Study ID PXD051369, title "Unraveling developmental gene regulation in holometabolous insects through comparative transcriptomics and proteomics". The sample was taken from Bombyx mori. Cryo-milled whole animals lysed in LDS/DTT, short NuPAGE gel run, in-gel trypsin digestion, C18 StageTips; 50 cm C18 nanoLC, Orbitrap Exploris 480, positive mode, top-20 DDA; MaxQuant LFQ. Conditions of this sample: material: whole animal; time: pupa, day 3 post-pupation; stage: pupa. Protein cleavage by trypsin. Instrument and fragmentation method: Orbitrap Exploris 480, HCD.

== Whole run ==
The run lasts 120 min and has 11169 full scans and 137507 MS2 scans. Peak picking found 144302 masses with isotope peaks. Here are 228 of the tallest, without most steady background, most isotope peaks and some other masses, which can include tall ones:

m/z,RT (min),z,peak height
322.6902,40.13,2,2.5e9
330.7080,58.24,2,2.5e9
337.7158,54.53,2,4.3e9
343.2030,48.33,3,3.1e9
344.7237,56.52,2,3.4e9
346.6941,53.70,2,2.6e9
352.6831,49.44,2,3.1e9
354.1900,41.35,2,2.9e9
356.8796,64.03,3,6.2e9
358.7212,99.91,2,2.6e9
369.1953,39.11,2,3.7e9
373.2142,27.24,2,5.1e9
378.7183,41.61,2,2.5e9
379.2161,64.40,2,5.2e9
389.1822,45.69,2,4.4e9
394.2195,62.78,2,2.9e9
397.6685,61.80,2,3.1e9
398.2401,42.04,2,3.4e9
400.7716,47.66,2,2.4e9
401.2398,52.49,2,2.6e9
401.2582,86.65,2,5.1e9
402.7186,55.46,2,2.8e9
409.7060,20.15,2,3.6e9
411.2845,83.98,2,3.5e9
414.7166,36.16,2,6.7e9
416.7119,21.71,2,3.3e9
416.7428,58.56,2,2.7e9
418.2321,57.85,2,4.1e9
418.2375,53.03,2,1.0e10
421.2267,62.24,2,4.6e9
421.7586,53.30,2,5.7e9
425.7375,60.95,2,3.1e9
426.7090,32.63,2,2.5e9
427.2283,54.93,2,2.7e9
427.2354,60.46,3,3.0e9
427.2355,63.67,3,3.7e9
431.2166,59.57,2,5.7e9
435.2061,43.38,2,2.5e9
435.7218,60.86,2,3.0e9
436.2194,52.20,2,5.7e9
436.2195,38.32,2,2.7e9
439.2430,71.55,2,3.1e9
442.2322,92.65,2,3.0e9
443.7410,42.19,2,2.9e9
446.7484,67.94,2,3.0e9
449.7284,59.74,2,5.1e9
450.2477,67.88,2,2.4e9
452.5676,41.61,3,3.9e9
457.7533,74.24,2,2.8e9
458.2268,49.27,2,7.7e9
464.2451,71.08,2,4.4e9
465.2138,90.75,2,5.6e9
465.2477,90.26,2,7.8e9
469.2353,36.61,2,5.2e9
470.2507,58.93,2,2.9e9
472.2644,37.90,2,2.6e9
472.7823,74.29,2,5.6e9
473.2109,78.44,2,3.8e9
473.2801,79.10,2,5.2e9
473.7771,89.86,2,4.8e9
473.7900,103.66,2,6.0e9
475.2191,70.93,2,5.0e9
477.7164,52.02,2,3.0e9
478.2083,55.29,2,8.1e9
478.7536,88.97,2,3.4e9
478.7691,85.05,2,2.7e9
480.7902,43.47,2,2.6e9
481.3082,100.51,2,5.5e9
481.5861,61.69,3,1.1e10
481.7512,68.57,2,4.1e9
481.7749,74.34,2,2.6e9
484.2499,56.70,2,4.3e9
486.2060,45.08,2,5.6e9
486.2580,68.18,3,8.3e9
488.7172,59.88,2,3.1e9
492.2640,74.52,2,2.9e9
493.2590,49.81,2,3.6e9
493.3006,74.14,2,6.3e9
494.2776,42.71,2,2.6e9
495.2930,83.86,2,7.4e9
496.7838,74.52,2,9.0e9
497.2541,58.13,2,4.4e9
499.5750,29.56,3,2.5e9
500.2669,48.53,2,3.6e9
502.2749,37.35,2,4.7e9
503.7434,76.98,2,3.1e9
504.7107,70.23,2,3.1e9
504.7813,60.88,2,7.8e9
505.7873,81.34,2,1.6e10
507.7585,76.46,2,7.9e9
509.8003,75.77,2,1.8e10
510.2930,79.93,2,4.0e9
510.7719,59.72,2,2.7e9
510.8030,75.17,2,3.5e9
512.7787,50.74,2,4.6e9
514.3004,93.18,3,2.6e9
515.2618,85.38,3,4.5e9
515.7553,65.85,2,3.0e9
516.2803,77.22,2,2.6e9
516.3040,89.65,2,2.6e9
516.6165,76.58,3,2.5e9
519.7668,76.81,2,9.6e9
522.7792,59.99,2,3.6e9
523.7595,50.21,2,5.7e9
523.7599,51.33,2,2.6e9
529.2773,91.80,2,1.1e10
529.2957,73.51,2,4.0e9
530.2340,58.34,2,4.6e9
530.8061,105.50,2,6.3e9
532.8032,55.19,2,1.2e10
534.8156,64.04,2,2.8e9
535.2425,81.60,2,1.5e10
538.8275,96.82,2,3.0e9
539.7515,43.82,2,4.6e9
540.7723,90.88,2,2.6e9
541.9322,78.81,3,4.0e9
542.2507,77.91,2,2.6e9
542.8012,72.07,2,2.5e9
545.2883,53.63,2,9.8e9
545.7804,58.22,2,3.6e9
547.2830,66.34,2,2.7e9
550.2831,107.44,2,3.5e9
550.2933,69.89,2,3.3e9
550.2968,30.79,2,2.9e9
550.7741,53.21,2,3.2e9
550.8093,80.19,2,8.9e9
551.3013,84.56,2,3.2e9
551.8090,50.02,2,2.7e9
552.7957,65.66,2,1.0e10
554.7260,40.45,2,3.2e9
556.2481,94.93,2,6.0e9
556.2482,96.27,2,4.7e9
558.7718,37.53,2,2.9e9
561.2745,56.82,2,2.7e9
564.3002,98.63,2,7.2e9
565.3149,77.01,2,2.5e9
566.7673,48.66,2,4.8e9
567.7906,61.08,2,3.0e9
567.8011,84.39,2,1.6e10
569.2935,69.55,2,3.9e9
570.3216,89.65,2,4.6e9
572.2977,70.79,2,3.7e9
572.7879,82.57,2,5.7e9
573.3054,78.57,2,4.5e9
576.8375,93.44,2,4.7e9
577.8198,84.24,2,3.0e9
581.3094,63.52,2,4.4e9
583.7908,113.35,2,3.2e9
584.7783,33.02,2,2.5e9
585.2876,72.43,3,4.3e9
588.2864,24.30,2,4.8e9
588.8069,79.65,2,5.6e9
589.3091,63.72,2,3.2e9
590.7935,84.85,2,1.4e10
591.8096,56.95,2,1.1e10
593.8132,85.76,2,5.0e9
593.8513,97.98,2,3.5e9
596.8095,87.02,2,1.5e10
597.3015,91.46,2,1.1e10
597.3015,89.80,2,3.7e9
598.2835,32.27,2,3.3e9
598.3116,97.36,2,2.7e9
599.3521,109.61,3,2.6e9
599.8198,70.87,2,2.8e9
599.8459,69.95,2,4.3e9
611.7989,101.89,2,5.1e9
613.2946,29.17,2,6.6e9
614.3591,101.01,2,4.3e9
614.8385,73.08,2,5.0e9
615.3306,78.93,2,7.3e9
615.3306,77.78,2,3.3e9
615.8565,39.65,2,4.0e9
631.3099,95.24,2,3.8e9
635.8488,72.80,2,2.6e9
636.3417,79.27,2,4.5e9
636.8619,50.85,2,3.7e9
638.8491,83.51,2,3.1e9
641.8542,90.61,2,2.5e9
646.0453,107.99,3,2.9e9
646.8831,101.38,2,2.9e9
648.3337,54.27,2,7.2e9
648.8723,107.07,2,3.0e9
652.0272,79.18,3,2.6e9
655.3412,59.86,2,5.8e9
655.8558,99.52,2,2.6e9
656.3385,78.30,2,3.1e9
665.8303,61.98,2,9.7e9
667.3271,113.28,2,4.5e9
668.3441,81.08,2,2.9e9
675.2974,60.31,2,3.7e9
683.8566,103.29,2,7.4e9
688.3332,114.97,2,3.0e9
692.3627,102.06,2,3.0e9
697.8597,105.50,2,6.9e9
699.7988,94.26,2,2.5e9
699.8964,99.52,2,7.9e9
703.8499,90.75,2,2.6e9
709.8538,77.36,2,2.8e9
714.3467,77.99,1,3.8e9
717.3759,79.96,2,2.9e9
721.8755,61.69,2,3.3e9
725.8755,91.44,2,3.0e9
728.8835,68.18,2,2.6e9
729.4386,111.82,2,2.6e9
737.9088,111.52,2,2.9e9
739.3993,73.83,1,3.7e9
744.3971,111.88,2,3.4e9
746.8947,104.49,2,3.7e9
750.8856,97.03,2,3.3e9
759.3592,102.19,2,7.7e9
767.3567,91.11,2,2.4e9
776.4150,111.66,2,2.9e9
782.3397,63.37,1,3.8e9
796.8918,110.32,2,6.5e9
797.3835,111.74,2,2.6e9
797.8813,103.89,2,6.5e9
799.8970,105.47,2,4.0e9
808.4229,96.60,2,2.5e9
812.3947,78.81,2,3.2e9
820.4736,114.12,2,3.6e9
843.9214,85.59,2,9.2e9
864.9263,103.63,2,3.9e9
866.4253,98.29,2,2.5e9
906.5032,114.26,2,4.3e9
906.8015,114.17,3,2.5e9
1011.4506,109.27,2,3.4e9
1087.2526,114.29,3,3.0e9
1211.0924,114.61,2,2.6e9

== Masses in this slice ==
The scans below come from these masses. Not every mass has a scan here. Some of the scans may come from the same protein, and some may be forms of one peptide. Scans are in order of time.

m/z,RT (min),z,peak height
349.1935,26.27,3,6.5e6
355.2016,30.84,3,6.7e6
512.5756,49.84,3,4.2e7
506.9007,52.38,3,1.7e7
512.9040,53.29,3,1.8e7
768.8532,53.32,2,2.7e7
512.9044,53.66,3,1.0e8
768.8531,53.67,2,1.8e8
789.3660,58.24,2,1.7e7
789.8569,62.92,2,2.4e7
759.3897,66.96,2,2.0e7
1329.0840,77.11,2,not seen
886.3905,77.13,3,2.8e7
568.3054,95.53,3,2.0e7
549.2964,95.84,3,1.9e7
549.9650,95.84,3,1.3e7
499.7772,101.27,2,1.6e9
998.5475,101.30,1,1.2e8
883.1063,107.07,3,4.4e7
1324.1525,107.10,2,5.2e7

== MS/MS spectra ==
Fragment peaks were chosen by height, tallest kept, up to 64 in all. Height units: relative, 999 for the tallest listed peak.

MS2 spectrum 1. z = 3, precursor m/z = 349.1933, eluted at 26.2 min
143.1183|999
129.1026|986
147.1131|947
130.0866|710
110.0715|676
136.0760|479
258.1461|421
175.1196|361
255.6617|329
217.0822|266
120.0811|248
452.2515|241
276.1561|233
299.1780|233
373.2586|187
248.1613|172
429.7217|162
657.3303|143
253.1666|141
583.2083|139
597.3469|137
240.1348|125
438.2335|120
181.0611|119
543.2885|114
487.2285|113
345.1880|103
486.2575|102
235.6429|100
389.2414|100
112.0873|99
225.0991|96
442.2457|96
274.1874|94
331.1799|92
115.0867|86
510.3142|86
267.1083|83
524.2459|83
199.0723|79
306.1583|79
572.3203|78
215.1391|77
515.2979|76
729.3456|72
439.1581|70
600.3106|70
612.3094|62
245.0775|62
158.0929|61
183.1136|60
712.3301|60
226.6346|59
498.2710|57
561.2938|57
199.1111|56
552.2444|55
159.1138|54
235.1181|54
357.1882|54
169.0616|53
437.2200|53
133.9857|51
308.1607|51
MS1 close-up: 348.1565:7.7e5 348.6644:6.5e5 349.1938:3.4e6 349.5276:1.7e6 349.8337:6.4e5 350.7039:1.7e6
Possible peptides:
1) KVEEGGGKGGK	0.45
2) KWNDLIEK	0.10
The fragments do not clearly separate these candidates.
Ions assigned (first sequence): 129.1026 is y1-H2O, 147.1131 is y1, 130.0866 is y1-NH3, 657.3303 is b7, 543.2885 is y7-NH3, 345.1880 is y8++, 486.2575 is b4, 600.3106 is b6, 235.1181 is b4-NH3++

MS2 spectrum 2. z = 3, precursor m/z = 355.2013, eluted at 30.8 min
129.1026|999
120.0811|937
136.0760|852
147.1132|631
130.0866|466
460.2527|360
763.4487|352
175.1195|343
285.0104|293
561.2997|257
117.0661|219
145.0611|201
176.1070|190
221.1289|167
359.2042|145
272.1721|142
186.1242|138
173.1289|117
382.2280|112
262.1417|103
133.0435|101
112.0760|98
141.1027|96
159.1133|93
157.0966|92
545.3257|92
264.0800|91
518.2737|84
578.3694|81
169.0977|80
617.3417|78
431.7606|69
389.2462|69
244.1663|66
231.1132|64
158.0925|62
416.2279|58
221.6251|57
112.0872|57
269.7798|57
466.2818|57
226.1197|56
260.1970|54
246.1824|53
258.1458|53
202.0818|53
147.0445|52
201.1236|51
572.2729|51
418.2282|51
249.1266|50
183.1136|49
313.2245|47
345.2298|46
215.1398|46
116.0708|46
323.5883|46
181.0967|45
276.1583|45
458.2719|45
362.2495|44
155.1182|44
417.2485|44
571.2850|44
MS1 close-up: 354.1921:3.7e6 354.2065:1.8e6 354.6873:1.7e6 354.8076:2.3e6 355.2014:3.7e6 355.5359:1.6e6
Possible peptides:
1) SGGVGQK(cam)FVK	0.75
Ions assigned: 129.1026 is y1-H2O, 120.0811 is imm(F), 147.1132 is y1, 130.0866 is y1-NH3, 763.4487 is y6, 117.0661 is a2, 145.0611 is b2, 382.2280 is y6++, 518.2737 is GQK(cam)F internal, 578.3694 is y4, 431.7606 is y7++, 246.1824 is y2, 202.0818 is b3

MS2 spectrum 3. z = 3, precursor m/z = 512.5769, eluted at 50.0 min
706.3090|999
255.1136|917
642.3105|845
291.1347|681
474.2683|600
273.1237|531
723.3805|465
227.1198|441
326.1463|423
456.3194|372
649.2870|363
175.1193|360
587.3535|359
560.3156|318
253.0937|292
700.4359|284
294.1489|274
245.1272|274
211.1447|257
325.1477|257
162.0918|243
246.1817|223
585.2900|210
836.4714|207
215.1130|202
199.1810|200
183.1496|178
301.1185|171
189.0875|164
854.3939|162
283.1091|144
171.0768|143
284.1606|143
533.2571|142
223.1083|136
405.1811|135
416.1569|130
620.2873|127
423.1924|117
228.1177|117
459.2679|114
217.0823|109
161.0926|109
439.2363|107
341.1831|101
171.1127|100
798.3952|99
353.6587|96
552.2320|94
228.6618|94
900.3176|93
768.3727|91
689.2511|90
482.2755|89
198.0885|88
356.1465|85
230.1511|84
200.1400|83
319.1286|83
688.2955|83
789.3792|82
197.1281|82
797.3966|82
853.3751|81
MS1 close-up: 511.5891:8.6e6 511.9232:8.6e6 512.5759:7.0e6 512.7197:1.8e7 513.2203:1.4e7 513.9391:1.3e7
Possible peptides:
1) DHYTDGNGGYPIVK	0.90
Ions assigned: 642.3105 is y12++, 456.3194 is y4, 253.0937 is b2, 246.1817 is y2, 416.1569 is b3, 228.6618 is y4++, 900.3176 is b9-NH3, 689.2511 is b6

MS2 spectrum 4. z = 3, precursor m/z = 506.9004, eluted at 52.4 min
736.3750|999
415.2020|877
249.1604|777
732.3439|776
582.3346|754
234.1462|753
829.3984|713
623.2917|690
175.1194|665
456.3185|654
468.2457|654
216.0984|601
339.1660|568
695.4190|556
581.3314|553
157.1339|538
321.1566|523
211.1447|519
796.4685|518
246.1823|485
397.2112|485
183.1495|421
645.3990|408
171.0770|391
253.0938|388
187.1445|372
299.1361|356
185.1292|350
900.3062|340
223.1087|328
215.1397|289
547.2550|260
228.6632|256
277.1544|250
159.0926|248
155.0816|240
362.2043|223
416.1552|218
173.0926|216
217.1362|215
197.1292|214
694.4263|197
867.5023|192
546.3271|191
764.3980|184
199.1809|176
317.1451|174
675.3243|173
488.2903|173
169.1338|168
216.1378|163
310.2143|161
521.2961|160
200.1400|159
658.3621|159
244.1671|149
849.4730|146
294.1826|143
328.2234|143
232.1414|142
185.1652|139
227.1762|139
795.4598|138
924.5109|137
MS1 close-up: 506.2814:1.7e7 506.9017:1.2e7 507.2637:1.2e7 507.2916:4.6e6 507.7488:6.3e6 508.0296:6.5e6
Possible peptides:
1) DHYTDGN(-nh3)GGYPIVK	0.35
Ions assigned: 456.3185 is y4, 246.1823 is y2, 253.0938 is b2, 900.3062 is b9, 228.6632 is y4++, 416.1552 is b3

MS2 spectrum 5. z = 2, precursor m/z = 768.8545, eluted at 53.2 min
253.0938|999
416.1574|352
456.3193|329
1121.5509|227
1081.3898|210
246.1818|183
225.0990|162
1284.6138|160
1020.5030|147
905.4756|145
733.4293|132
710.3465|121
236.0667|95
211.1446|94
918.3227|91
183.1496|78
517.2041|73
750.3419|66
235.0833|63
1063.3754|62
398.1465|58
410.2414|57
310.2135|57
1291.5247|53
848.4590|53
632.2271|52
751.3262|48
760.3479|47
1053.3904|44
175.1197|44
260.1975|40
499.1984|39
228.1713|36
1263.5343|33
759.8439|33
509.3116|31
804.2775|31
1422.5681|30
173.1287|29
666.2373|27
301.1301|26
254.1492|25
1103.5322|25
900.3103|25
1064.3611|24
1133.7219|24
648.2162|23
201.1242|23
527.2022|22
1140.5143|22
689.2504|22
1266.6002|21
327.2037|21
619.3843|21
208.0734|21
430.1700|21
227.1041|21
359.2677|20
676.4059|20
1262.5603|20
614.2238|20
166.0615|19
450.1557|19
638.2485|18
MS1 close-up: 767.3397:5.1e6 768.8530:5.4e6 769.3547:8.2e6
Against scan 3, this peptide measures about 0.99 Da heavier. The peaks in common include scan 3's b2, b3, b6, y2 and y4.
Possible peptides:
1) DHYTDGN(deam)GGYPIVK	0.99
Ions assigned: 253.0938 is b2, 416.1574 is b3, 456.3193 is y4, 1121.5509 is y11, 1081.3898 is b10, 246.1818 is y2, 225.0990 is a2, 1284.6138 is y12, 1020.5030 is y10, 905.4756 is y9, 733.4293 is y7, 211.1446 is PI internal, 918.3227 is b9, 183.1496 is PI-CO internal, 517.2041 is b4, 235.0833 is b2-H2O, 1063.3754 is b10-H2O, 398.1465 is b3-H2O, 310.2135 is PIV internal, 1291.5247 is b12, 848.4590 is y8, 632.2271 is b5, 760.3479 is precursor-NH3++, 1053.3904 is a10, 499.1984 is b4-H2O, 228.1713 is y2-H2O, 1263.5343 is a12, 759.8439 is precursor-H2O++, 804.2775 is b7, 301.1301 is HY internal, 1103.5322 is y11-H2O, 900.3103 is b9-H2O, 1064.3611 is b10-NH3, 689.2504 is b6, 1266.6002 is y12-H2O, 619.3843 is y5, 359.2677 is y3, 676.4059 is y6, 614.2238 is b5-H2O

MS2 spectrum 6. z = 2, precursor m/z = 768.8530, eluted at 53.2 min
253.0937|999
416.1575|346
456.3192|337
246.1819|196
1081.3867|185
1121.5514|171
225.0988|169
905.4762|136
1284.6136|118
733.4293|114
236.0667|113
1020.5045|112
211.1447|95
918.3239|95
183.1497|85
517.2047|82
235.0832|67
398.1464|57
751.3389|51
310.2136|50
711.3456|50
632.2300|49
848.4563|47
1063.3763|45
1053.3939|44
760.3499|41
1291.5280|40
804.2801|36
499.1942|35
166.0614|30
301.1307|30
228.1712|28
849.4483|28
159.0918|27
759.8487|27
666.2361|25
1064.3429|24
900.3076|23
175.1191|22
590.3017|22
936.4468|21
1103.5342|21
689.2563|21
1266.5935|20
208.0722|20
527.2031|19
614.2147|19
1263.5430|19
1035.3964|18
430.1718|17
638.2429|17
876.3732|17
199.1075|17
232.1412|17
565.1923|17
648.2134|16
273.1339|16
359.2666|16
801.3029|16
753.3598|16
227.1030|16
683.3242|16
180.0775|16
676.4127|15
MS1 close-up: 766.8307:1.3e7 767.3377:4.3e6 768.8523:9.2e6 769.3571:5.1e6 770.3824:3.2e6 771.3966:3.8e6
Same precursor as scan 5 and at about the same time. Recurring here: that scan's y4, y6, y7, y8, y9, y10, y11 and y12.
Possible peptides:
1) DHYTDGN(deam)GGYPIVK	0.99
Ions assigned: 253.0937 is b2, 416.1575 is b3, 456.3192 is y4, 246.1819 is y2, 1081.3867 is b10, 1121.5514 is y11, 225.0988 is a2, 905.4762 is y9, 1284.6136 is y12, 733.4293 is y7, 1020.5045 is y10, 211.1447 is PI internal, 918.3239 is b9, 183.1497 is PI-CO internal, 517.2047 is b4, 235.0832 is b2-H2O, 398.1464 is b3-H2O, 310.2136 is PIV internal, 711.3456 is y13++, 632.2300 is b5, 848.4563 is y8, 1063.3763 is b10-H2O, 1053.3939 is a10, 760.3499 is precursor-H2O++ M+1, 1291.5280 is b12, 804.2801 is b7, 499.1942 is b4-H2O, 301.1307 is HY internal, 228.1712 is y2-H2O, 759.8487 is precursor-H2O++, 900.3076 is b9-H2O, 1103.5342 is y11-H2O, 689.2563 is b6, 1266.5935 is y12-H2O, 273.1339 is HY-CO internal, 359.2666 is y3, 676.4127 is y6

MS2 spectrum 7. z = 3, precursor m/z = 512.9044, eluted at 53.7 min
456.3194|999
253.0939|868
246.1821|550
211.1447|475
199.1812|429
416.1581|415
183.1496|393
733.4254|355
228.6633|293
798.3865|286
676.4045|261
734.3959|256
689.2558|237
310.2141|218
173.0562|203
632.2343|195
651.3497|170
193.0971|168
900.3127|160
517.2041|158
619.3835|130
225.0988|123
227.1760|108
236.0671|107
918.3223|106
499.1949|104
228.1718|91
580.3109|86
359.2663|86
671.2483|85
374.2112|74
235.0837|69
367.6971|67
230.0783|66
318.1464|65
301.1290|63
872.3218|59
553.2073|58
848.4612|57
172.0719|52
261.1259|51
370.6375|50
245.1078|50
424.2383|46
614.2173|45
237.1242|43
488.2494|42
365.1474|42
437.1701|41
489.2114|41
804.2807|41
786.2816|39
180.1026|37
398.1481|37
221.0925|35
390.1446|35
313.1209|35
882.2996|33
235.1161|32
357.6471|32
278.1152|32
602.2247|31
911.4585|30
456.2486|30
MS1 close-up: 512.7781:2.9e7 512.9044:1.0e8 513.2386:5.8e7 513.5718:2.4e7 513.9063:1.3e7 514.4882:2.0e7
Same neutral mass as scan 6, at another charge. Recurring here: scan 6's b7, b9, y2, y3, y4, y6, y7 and y8.
Possible peptides:
1) DHYTDGN(deam)GGYPIVK	0.99
Ions assigned: 456.3194 is y4, 253.0939 is b2, 246.1821 is y2, 211.1447 is PI internal, 416.1581 is b3, 183.1496 is PI-CO internal, 733.4254 is y7, 228.6633 is y4++, 676.4045 is y6, 689.2558 is b6, 310.2141 is PIV internal, 173.0562 is DG internal, 632.2343 is b5, 193.0971 is GY-CO internal, 900.3127 is b9-H2O, 517.2041 is b4, 619.3835 is y5, 225.0988 is a2, 918.3223 is b9, 499.1949 is b4-H2O, 228.1718 is y2-H2O, 359.2663 is y3, 671.2483 is b6-H2O, 374.2112 is YPI internal, 235.0837 is b2-H2O, 230.0783 is GN(deam)G internal, 318.1464 is GYP internal, 301.1290 is HY internal, 848.4612 is y8, 261.1259 is YP internal, 614.2173 is b5-H2O, 437.1701 is YTDG internal, 489.2114 is a4, 804.2807 is b7, 398.1481 is b3-H2O, 221.0925 is GY internal, 278.1152 is GGY internal

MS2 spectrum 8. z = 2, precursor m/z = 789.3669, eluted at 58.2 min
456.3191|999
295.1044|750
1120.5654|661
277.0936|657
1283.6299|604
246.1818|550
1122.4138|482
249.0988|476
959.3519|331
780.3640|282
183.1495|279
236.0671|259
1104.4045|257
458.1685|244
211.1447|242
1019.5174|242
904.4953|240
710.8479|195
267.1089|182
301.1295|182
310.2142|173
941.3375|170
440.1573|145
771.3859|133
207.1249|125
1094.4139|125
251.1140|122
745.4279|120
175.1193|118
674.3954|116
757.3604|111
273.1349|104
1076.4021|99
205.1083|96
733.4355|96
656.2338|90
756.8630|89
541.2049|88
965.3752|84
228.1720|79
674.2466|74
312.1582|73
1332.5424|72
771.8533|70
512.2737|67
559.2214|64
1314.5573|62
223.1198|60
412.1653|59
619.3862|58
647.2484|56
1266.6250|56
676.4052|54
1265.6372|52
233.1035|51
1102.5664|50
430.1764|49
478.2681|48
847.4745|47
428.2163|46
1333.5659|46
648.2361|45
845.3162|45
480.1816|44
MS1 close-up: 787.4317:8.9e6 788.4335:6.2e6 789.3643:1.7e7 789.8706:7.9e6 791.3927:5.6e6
Compared with scan 3, the neutral mass is about 42.01 Da heavier. Recurring here: that scan's y2 and y4. Shifted by that mass: scan 3's b2 to 295.1044, b3 to 458.1685.
Possible peptides:
1) (ac)-DHYTDGNGGYPIVK	0.85
Ions assigned: 456.3191 is y4, 295.1044 is b2, 1120.5654 is y11, 277.0936 is b2-H2O, 1283.6299 is y12, 246.1818 is y2, 1122.4138 is b10, 959.3519 is b9, 780.3640 is precursor-H2O++, 183.1495 is PI-CO internal, 1104.4045 is b10-H2O, 458.1685 is b3, 211.1447 is PI internal, 1019.5174 is y10, 904.4953 is y9, 710.8479 is y13++, 267.1089 is a2, 301.1295 is HY internal, 310.2142 is PIV internal, 941.3375 is b9-H2O, 440.1573 is b3-H2O, 1094.4139 is a10, 273.1349 is HY-CO internal, 656.2338 is b5-H2O, 541.2049 is b4-H2O, 228.1720 is y2-H2O, 674.2466 is b5, 1332.5424 is b12, 559.2214 is b4, 619.3862 is y5, 676.4052 is y6, 1102.5664 is y11-H2O, 430.1764 is a3, 847.4745 is y8, 845.3162 is b7, 480.1816 is b9++

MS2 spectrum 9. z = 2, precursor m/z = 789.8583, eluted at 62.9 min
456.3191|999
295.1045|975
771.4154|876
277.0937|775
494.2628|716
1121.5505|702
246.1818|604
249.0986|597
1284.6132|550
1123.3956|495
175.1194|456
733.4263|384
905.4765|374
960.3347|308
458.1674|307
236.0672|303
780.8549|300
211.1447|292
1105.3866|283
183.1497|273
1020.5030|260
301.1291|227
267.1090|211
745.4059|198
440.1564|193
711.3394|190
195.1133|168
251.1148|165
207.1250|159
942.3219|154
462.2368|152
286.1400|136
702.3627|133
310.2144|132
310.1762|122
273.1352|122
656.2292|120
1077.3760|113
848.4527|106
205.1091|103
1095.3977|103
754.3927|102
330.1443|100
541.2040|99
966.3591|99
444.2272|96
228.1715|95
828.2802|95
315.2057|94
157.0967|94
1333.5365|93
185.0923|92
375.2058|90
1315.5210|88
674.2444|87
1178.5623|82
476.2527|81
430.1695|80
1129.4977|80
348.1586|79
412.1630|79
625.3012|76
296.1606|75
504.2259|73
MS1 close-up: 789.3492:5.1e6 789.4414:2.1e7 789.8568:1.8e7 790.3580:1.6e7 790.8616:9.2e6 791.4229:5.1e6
Possible peptides: unknown

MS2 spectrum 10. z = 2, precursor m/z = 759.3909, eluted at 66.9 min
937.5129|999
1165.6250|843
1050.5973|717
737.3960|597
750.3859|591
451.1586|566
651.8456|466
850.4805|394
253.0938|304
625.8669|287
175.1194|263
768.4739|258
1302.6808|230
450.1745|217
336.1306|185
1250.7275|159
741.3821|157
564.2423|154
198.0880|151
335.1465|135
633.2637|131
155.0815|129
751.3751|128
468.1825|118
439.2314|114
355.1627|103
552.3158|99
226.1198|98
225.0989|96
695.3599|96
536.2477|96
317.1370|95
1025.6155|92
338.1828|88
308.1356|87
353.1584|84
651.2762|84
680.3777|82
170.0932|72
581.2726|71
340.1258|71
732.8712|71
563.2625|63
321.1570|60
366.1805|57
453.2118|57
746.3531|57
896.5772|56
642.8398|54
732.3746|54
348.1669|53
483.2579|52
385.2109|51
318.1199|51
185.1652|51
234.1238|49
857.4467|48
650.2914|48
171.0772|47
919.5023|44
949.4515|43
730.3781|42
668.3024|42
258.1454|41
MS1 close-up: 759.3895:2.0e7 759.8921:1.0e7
Possible peptides:
1) QSHDLSLGQLTYR	0.99
Ions assigned: 937.5129 is y8, 1165.6250 is y10, 1050.5973 is y9, 737.3960 is y6, 750.3859 is precursor-H2O++, 451.1586 is b4-NH3, 651.8456 is y11++, 850.4805 is y7, 253.0938 is HD internal, 175.1194 is y1, 1302.6808 is y11, 450.1745 is b4-H2O, 336.1306 is b3-NH3, 564.2423 is b5-NH3, 198.0880 is b2-H2O, 335.1465 is b3-H2O, 468.1825 is b4, 439.2314 is y3, 552.3158 is y4, 225.0989 is SH internal, 695.3599 is y12++, 338.1828 is y2, 353.1584 is b3, 651.2762 is b6-NH3, 680.3777 is y5, 581.2726 is b5, 340.1258 is SHD internal, 563.2625 is b5-H2O, 321.1570 is y2-NH3, 366.1805 is HDL internal, 453.2118 is SHDL internal, 642.8398 is y11-H2O++, 650.2914 is b6-H2O, 919.5023 is y8-H2O, 668.3024 is b6, 258.1454 is SLG internal

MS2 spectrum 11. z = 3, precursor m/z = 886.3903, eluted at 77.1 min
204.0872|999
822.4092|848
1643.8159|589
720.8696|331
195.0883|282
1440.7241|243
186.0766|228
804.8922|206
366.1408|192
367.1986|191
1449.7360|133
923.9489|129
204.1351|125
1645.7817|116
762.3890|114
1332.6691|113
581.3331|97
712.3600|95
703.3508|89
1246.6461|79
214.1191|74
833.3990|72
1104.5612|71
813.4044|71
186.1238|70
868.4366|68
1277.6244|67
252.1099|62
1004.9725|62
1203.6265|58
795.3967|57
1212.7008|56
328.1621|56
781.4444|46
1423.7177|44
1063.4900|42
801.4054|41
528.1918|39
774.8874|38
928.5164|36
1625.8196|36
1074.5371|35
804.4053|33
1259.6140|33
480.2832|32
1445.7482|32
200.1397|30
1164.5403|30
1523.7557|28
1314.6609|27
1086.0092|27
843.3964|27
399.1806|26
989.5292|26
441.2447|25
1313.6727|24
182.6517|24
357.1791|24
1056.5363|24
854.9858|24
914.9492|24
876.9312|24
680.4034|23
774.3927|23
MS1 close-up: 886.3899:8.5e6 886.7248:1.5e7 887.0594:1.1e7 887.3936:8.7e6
Possible peptides:
1) GHGFN(HexNAc2Hex5)FTVTIYGK	0.90
Ions assigned: 204.0872 is oxonium HexNAc, 822.4092 is Y1++, 1643.8159 is Y1, 720.8696 is Y0++, 195.0883 is b2, 1440.7241 is Y0, 186.0766 is oxonium HexNAc-H2O, 366.1408 is oxonium HexHexNAc, 367.1986 is y3, 923.9489 is Y2++, 204.1351 is y2, 581.3331 is y5, 1246.6461 is y11, 186.1238 is y2-H2O, 252.1099 is b3, 1004.9725 is Y3++, 781.4444 is y7, 528.1918 is oxonium Hex2HexNAc, 928.5164 is y8, 1074.5371 is b10, 480.2832 is y4, 1086.0092 is Y4++, 399.1806 is b4, 1056.5363 is b10-H2O, 680.4034 is y6

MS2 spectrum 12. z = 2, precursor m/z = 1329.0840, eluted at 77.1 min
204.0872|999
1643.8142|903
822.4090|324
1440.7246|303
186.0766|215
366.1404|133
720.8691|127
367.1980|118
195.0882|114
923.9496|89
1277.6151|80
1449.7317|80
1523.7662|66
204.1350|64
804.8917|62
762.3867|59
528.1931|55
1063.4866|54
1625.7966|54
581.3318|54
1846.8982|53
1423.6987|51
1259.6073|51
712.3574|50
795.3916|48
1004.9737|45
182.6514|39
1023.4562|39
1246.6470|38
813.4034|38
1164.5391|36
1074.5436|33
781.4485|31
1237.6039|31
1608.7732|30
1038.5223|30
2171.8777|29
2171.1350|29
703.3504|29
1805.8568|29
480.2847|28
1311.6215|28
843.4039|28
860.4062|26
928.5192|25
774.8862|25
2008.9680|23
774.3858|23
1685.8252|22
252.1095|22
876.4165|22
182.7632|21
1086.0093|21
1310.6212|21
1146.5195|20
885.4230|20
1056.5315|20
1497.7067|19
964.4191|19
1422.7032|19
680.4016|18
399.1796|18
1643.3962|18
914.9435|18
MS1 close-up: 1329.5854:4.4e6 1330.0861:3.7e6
Possible peptides:
1) GHGFN(HexNAc2Hex5)FTVTIYGK	0.90
Ions assigned: 204.0872 is oxonium HexNAc, 1643.8142 is Y1, 822.4090 is Y1++, 1440.7246 is Y0, 186.0766 is oxonium HexNAc-H2O, 366.1404 is oxonium HexHexNAc, 720.8691 is Y0++, 367.1980 is y3, 195.0882 is b2, 923.9496 is Y2++, 1277.6151 is b12-NH3, 204.1350 is y2, 528.1931 is oxonium Hex2HexNAc, 581.3318 is y5, 1846.8982 is Y2, 1004.9737 is Y3++, 1246.6470 is y11, 1074.5436 is b10, 781.4485 is y7, 1237.6039 is b11, 480.2847 is y4, 860.4062 is b8, 928.5192 is y8, 2008.9680 is Y3, 252.1095 is b3, 1086.0093 is Y4++, 1056.5315 is b10-H2O, 680.4016 is y6, 399.1796 is b4

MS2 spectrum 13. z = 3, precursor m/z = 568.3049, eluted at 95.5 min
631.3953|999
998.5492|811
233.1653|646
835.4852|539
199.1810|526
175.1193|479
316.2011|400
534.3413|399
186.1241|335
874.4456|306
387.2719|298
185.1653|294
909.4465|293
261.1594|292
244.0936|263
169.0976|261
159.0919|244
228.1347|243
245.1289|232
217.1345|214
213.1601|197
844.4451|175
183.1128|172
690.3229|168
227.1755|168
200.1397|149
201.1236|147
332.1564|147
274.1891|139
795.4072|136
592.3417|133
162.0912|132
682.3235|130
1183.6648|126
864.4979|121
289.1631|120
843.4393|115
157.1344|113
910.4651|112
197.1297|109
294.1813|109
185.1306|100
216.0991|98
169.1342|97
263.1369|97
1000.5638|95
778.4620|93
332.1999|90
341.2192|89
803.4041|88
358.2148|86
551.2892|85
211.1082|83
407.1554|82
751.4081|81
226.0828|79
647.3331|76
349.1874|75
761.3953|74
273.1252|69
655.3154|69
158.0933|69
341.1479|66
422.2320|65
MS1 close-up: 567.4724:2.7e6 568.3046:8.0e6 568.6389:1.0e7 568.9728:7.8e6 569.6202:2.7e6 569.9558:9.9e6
Possible peptides:
1) INEYK(cam)YGFPFIVR	0.90
Ions assigned: 631.3953 is y5, 998.5492 is y8, 835.4852 is y7, 175.1193 is y1, 316.2011 is y5++, 534.3413 is y4, 387.2719 is y3, 228.1347 is b2, 200.1397 is a2, 274.1891 is y2, 795.4072 is y12++, 592.3417 is y9++, 1183.6648 is y9, 778.4620 is y6, 358.2148 is PFI internal, 211.1082 is b2-NH3, 407.1554 is NEY internal, 158.0933 is y1-NH3

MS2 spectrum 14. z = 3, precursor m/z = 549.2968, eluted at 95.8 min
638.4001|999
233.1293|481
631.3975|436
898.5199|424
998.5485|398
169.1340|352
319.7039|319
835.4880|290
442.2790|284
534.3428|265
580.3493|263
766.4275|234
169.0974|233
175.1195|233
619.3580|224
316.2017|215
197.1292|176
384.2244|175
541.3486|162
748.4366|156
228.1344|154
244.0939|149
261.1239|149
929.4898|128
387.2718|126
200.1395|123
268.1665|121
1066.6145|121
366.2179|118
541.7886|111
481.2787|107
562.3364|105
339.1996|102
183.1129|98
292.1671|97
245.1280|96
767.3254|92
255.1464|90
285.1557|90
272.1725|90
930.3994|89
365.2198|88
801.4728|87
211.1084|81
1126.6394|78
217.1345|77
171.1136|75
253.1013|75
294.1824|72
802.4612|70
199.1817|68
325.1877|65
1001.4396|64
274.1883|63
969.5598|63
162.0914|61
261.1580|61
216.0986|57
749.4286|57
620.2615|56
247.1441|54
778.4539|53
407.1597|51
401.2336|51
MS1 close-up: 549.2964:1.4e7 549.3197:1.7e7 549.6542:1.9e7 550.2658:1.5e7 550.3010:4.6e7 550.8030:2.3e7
Against scan 13, the neutral mass is about 57.02 Da lighter. Recurring here: scan 13's y2, y3, y4, y5, y5++, y6, y7 and y8. Shifted by that mass: scan 13's y9 to 1126.6394.
Possible peptides:
1) INEYKYGFPFIVR	0.99
Ions assigned: 631.3975 is y5, 998.5485 is y8, 835.4880 is y7, 534.3428 is y4, 175.1195 is y1, 316.2017 is y5++, 228.1344 is b2, 387.2718 is y3, 200.1395 is a2, 211.1084 is b2-NH3, 1126.6394 is y9, 274.1883 is y2, 778.4539 is y6, 407.1597 is NEY internal

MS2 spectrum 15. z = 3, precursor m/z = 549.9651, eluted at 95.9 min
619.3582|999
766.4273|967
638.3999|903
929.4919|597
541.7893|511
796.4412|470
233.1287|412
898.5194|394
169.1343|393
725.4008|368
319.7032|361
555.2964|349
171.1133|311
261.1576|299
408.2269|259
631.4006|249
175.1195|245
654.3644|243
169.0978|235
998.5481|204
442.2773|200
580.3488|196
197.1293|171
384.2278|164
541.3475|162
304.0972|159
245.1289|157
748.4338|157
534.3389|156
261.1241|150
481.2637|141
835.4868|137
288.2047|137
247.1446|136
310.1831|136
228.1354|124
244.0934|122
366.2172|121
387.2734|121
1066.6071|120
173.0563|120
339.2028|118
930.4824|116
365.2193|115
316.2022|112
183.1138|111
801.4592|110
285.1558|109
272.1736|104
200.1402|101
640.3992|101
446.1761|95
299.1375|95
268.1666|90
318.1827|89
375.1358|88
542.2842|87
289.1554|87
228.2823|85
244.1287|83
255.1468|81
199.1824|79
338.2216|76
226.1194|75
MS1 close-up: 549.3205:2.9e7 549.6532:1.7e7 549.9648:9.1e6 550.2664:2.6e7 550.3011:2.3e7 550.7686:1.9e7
Possible peptides:
1) INEYKYGFPFIVR picked at isotope +2	0.90
Ions assigned: 631.4006 is y5, 175.1195 is y1, 998.5481 is y8, 534.3389 is y4, 835.4868 is y7, 228.1354 is b2, 387.2734 is y3, 316.2022 is y5++, 200.1402 is a2

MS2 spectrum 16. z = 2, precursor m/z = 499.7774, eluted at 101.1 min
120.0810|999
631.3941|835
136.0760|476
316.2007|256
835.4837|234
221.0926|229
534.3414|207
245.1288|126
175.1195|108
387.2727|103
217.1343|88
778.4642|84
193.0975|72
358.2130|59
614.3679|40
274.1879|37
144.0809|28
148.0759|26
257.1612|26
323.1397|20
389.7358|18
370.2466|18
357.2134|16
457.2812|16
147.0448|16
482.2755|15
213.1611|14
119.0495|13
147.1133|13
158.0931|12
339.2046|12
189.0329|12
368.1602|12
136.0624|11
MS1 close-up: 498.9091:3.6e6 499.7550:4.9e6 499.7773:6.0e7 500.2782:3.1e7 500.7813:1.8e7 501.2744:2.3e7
Compared with scan 14, this peptide measures about 647.33 Da lighter. Shared peaks include that scan's y1, y2, y3, y4, y5, y5++, y6 and y7.
Possible peptides:
1) YGFPFIVR	0.99
Ions assigned: 120.0810 is imm(F), 631.3941 is y5, 136.0760 is imm(Y), 316.2007 is y5++, 835.4837 is y7, 221.0926 is b2, 534.3414 is y4, 245.1288 is FP internal, 175.1195 is y1, 387.2727 is y3, 217.1343 is FP-CO internal, 778.4642 is y6, 193.0975 is a2, 358.2130 is PFI internal, 614.3679 is y5-NH3, 274.1879 is y2, 257.1612 is y2-NH3, 389.7358 is y6++, 370.2466 is y3-NH3, 457.2812 is PFIV internal, 213.1611 is IV internal, 158.0931 is y1-NH3, 368.1602 is b3

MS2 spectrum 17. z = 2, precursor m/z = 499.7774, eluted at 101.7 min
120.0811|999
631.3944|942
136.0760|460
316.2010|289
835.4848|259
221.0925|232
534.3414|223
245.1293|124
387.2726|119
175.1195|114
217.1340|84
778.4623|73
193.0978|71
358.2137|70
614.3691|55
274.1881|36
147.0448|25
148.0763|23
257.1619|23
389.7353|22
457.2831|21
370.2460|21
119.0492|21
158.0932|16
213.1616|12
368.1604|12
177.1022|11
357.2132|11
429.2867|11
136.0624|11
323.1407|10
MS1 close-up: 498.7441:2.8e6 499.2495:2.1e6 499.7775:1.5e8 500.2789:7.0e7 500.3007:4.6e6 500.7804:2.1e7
The same precursor as scan 16. The peaks in common include that scan's y2, y3, y4, y5, y5++, y6, y6++ and y7.
Possible peptides:
1) YGFPFIVR	0.99
Ions assigned: 120.0811 is imm(F), 631.3944 is y5, 136.0760 is imm(Y), 316.2010 is y5++, 835.4848 is y7, 221.0925 is b2, 534.3414 is y4, 245.1293 is FP internal, 387.2726 is y3, 175.1195 is y1, 217.1340 is FP-CO internal, 778.4623 is y6, 193.0978 is a2, 358.2137 is PFI internal, 614.3691 is y5-NH3, 274.1881 is y2, 257.1619 is y2-NH3, 389.7353 is y6++, 457.2831 is PFIV internal, 370.2460 is y3-NH3, 158.0932 is y1-NH3, 213.1616 is IV internal, 368.1604 is b3

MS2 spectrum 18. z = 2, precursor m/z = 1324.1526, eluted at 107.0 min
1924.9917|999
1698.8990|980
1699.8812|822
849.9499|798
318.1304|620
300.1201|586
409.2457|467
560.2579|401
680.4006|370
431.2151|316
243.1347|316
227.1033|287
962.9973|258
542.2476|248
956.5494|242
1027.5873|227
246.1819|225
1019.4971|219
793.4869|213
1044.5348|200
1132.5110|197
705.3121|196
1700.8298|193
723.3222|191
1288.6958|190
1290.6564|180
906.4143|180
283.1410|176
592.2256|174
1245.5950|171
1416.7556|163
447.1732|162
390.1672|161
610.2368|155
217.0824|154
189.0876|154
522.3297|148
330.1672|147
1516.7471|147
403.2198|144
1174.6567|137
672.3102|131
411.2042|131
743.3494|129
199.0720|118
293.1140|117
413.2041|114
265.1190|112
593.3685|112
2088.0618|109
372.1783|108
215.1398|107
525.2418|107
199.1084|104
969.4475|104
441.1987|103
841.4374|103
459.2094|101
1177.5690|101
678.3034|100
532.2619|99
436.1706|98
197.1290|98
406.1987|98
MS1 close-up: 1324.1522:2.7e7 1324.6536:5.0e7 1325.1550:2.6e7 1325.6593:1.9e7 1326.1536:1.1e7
Possible peptides:
1) TSEIEYPEPGQQNFAYISAIYVK	0.99
Ions assigned: 1924.9917 is y17, 1698.8990 is y15, 849.9499 is y15++, 318.1304 is b3, 300.1201 is b3-H2O, 409.2457 is y3, 560.2579 is b5, 680.4006 is y6, 431.2151 is b4, 243.1347 is EI internal, 227.1033 is PE internal, 962.9973 is y17++, 542.2476 is b5-H2O, 956.5494 is y8, 1027.5873 is y9, 246.1819 is y2, 793.4869 is y7, 1044.5348 is y18++, 705.3121 is b6-H2O, 723.3222 is b6, 1288.6958 is y11, 283.1410 is PGQ internal, 1416.7556 is y12, 390.1672 is EYP internal, 217.0824 is SE internal, 189.0876 is b2, 522.3297 is y4, 330.1672 is SEI internal, 403.2198 is a4, 1174.6567 is y10, 672.3102 is PGQQNF internal, 199.0720 is SE-H2O internal, 293.1140 is EY internal, 413.2041 is b4-H2O, 265.1190 is EY-CO internal, 593.3685 is y5, 2088.0618 is y18, 372.1783 is EIE internal, 215.1398 is EI-CO internal, 525.2418 is PGQQN internal, 199.1084 is PE-CO internal, 841.4374 is y15-NH3++, 459.2094 is SEIE internal, 532.2619 is a5, 406.1987 is IEY internal

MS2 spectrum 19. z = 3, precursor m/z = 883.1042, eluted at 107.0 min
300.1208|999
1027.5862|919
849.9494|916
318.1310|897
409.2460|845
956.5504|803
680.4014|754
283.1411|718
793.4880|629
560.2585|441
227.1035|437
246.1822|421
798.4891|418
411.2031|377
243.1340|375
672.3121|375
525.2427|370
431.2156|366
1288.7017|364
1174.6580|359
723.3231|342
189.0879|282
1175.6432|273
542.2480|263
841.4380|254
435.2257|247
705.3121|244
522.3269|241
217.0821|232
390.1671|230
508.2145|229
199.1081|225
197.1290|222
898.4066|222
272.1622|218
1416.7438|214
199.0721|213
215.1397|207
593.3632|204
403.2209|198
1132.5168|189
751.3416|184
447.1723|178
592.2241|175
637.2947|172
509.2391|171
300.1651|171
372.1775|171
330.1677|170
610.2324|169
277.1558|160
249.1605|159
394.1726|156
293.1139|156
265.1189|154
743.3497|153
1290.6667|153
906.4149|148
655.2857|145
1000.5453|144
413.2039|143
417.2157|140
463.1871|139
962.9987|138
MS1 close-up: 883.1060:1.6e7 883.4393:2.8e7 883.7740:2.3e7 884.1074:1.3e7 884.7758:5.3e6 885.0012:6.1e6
The same neutral mass as scan 18, at another charge and at about the same time. Recurring here: that scan's y6, y7, y8, y9, y10, y11, y15++ and y17++.
Possible peptides:
1) TSEIEYPEPGQQNFAYISAIYVK	0.99
Ions assigned: 300.1208 is b3-H2O, 1027.5862 is y9, 849.9494 is y15++, 318.1310 is b3, 409.2460 is y3, 956.5504 is y8, 680.4014 is y6, 283.1411 is PGQ internal, 793.4880 is y7, 560.2585 is b5, 227.1035 is PE internal, 246.1822 is y2, 411.2031 is PGQQ internal, 243.1340 is EI internal, 672.3121 is PGQQNF internal, 525.2427 is PGQQN internal, 431.2156 is b4, 1288.7017 is y11, 1174.6580 is y10, 723.3231 is b6, 189.0879 is b2, 542.2480 is b5-H2O, 841.4380 is y15-NH3++, 435.2257 is AYIS internal, 705.3121 is b6-H2O, 522.3269 is y4, 217.0821 is SE internal, 390.1671 is EYP internal, 199.1081 is PE-CO internal, 272.1622 is ISA internal, 199.0721 is SE-H2O internal, 215.1397 is EI-CO internal, 593.3632 is y5, 403.2209 is a4, 637.2947 is PEPGQQ internal, 509.2391 is PEPGQ internal, 372.1775 is EIE internal, 330.1677 is SEI internal, 277.1558 is YI internal, 249.1605 is YI-CO internal, 293.1139 is EY internal, 265.1189 is EY-CO internal, 413.2039 is b4-H2O, 962.9987 is y17++

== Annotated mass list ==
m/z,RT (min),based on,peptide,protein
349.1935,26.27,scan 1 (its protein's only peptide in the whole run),KVEEGGGKGGK (only a guess),"AF4/FMR2 family member lilli (A0A8R2M036), if the peptide is right (rests on one peptide)"
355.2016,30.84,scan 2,SGGVGQK(cam)FVK (uncertain),"Salivary secreted peptide (A0A8R1TGY3), if the peptide is right"
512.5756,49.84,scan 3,DHYTDGNGGYPIVK,Salivary secreted peptide (A0A8R1TGY3)
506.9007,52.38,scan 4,DHYTDGN(-nh3)GGYPIVK (only a guess),"Salivary secreted peptide (A0A8R1TGY3), if the peptide is right"
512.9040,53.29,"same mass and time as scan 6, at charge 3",DHYTDGN(deam)GGYPIVK,Salivary secreted peptide (A0A8R1TGY3)
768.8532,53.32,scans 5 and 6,DHYTDGN(deam)GGYPIVK,Salivary secreted peptide (A0A8R1TGY3)
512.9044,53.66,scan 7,DHYTDGN(deam)GGYPIVK,Salivary secreted peptide (A0A8R1TGY3)
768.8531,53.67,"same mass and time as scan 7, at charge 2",DHYTDGN(deam)GGYPIVK,Salivary secreted peptide (A0A8R1TGY3)
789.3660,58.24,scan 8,(ac)-DHYTDGNGGYPIVK,Salivary secreted peptide (A0A8R1TGY3)
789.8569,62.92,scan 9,unknown,-
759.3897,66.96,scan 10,QSHDLSLGQLTYR,Salivary secreted peptide (A0A8R1TGY3)
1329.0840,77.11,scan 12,GHGFN(HexNAc2Hex5)FTVTIYGK,Salivary secreted peptide (A0A8R1TGY3)
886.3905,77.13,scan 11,GHGFN(HexNAc2Hex5)FTVTIYGK,Salivary secreted peptide (A0A8R1TGY3)
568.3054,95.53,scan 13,INEYK(cam)YGFPFIVR,Salivary secreted peptide (A0A8R1TGY3)
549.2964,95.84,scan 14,INEYKYGFPFIVR,Salivary secreted peptide (A0A8R1TGY3)
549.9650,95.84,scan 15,INEYKYGFPFIVR picked at isotope +2,Salivary secreted peptide (A0A8R1TGY3)
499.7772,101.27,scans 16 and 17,YGFPFIVR,Salivary secreted peptide (A0A8R1TGY3)
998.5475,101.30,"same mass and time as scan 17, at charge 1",YGFPFIVR,Salivary secreted peptide (A0A8R1TGY3)
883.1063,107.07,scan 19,TSEIEYPEPGQQNFAYISAIYVK,Salivary secreted peptide (A0A8R1TGY3)
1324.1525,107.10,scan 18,TSEIEYPEPGQQNFAYISAIYVK,Salivary secreted peptide (A0A8R1TGY3)

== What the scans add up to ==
- Scans 3, 5, 6, 7, 8, 10, 11, 12, 13, 14, 15, 16, 17, 18 and 19: 6 peptides of Salivary secreted peptide (101746461, A0A8R1TGY3). These scans cover residues 19-31, 38-87 and 105-117 of its 118 residues. Scans 2 and 4 may belong here too.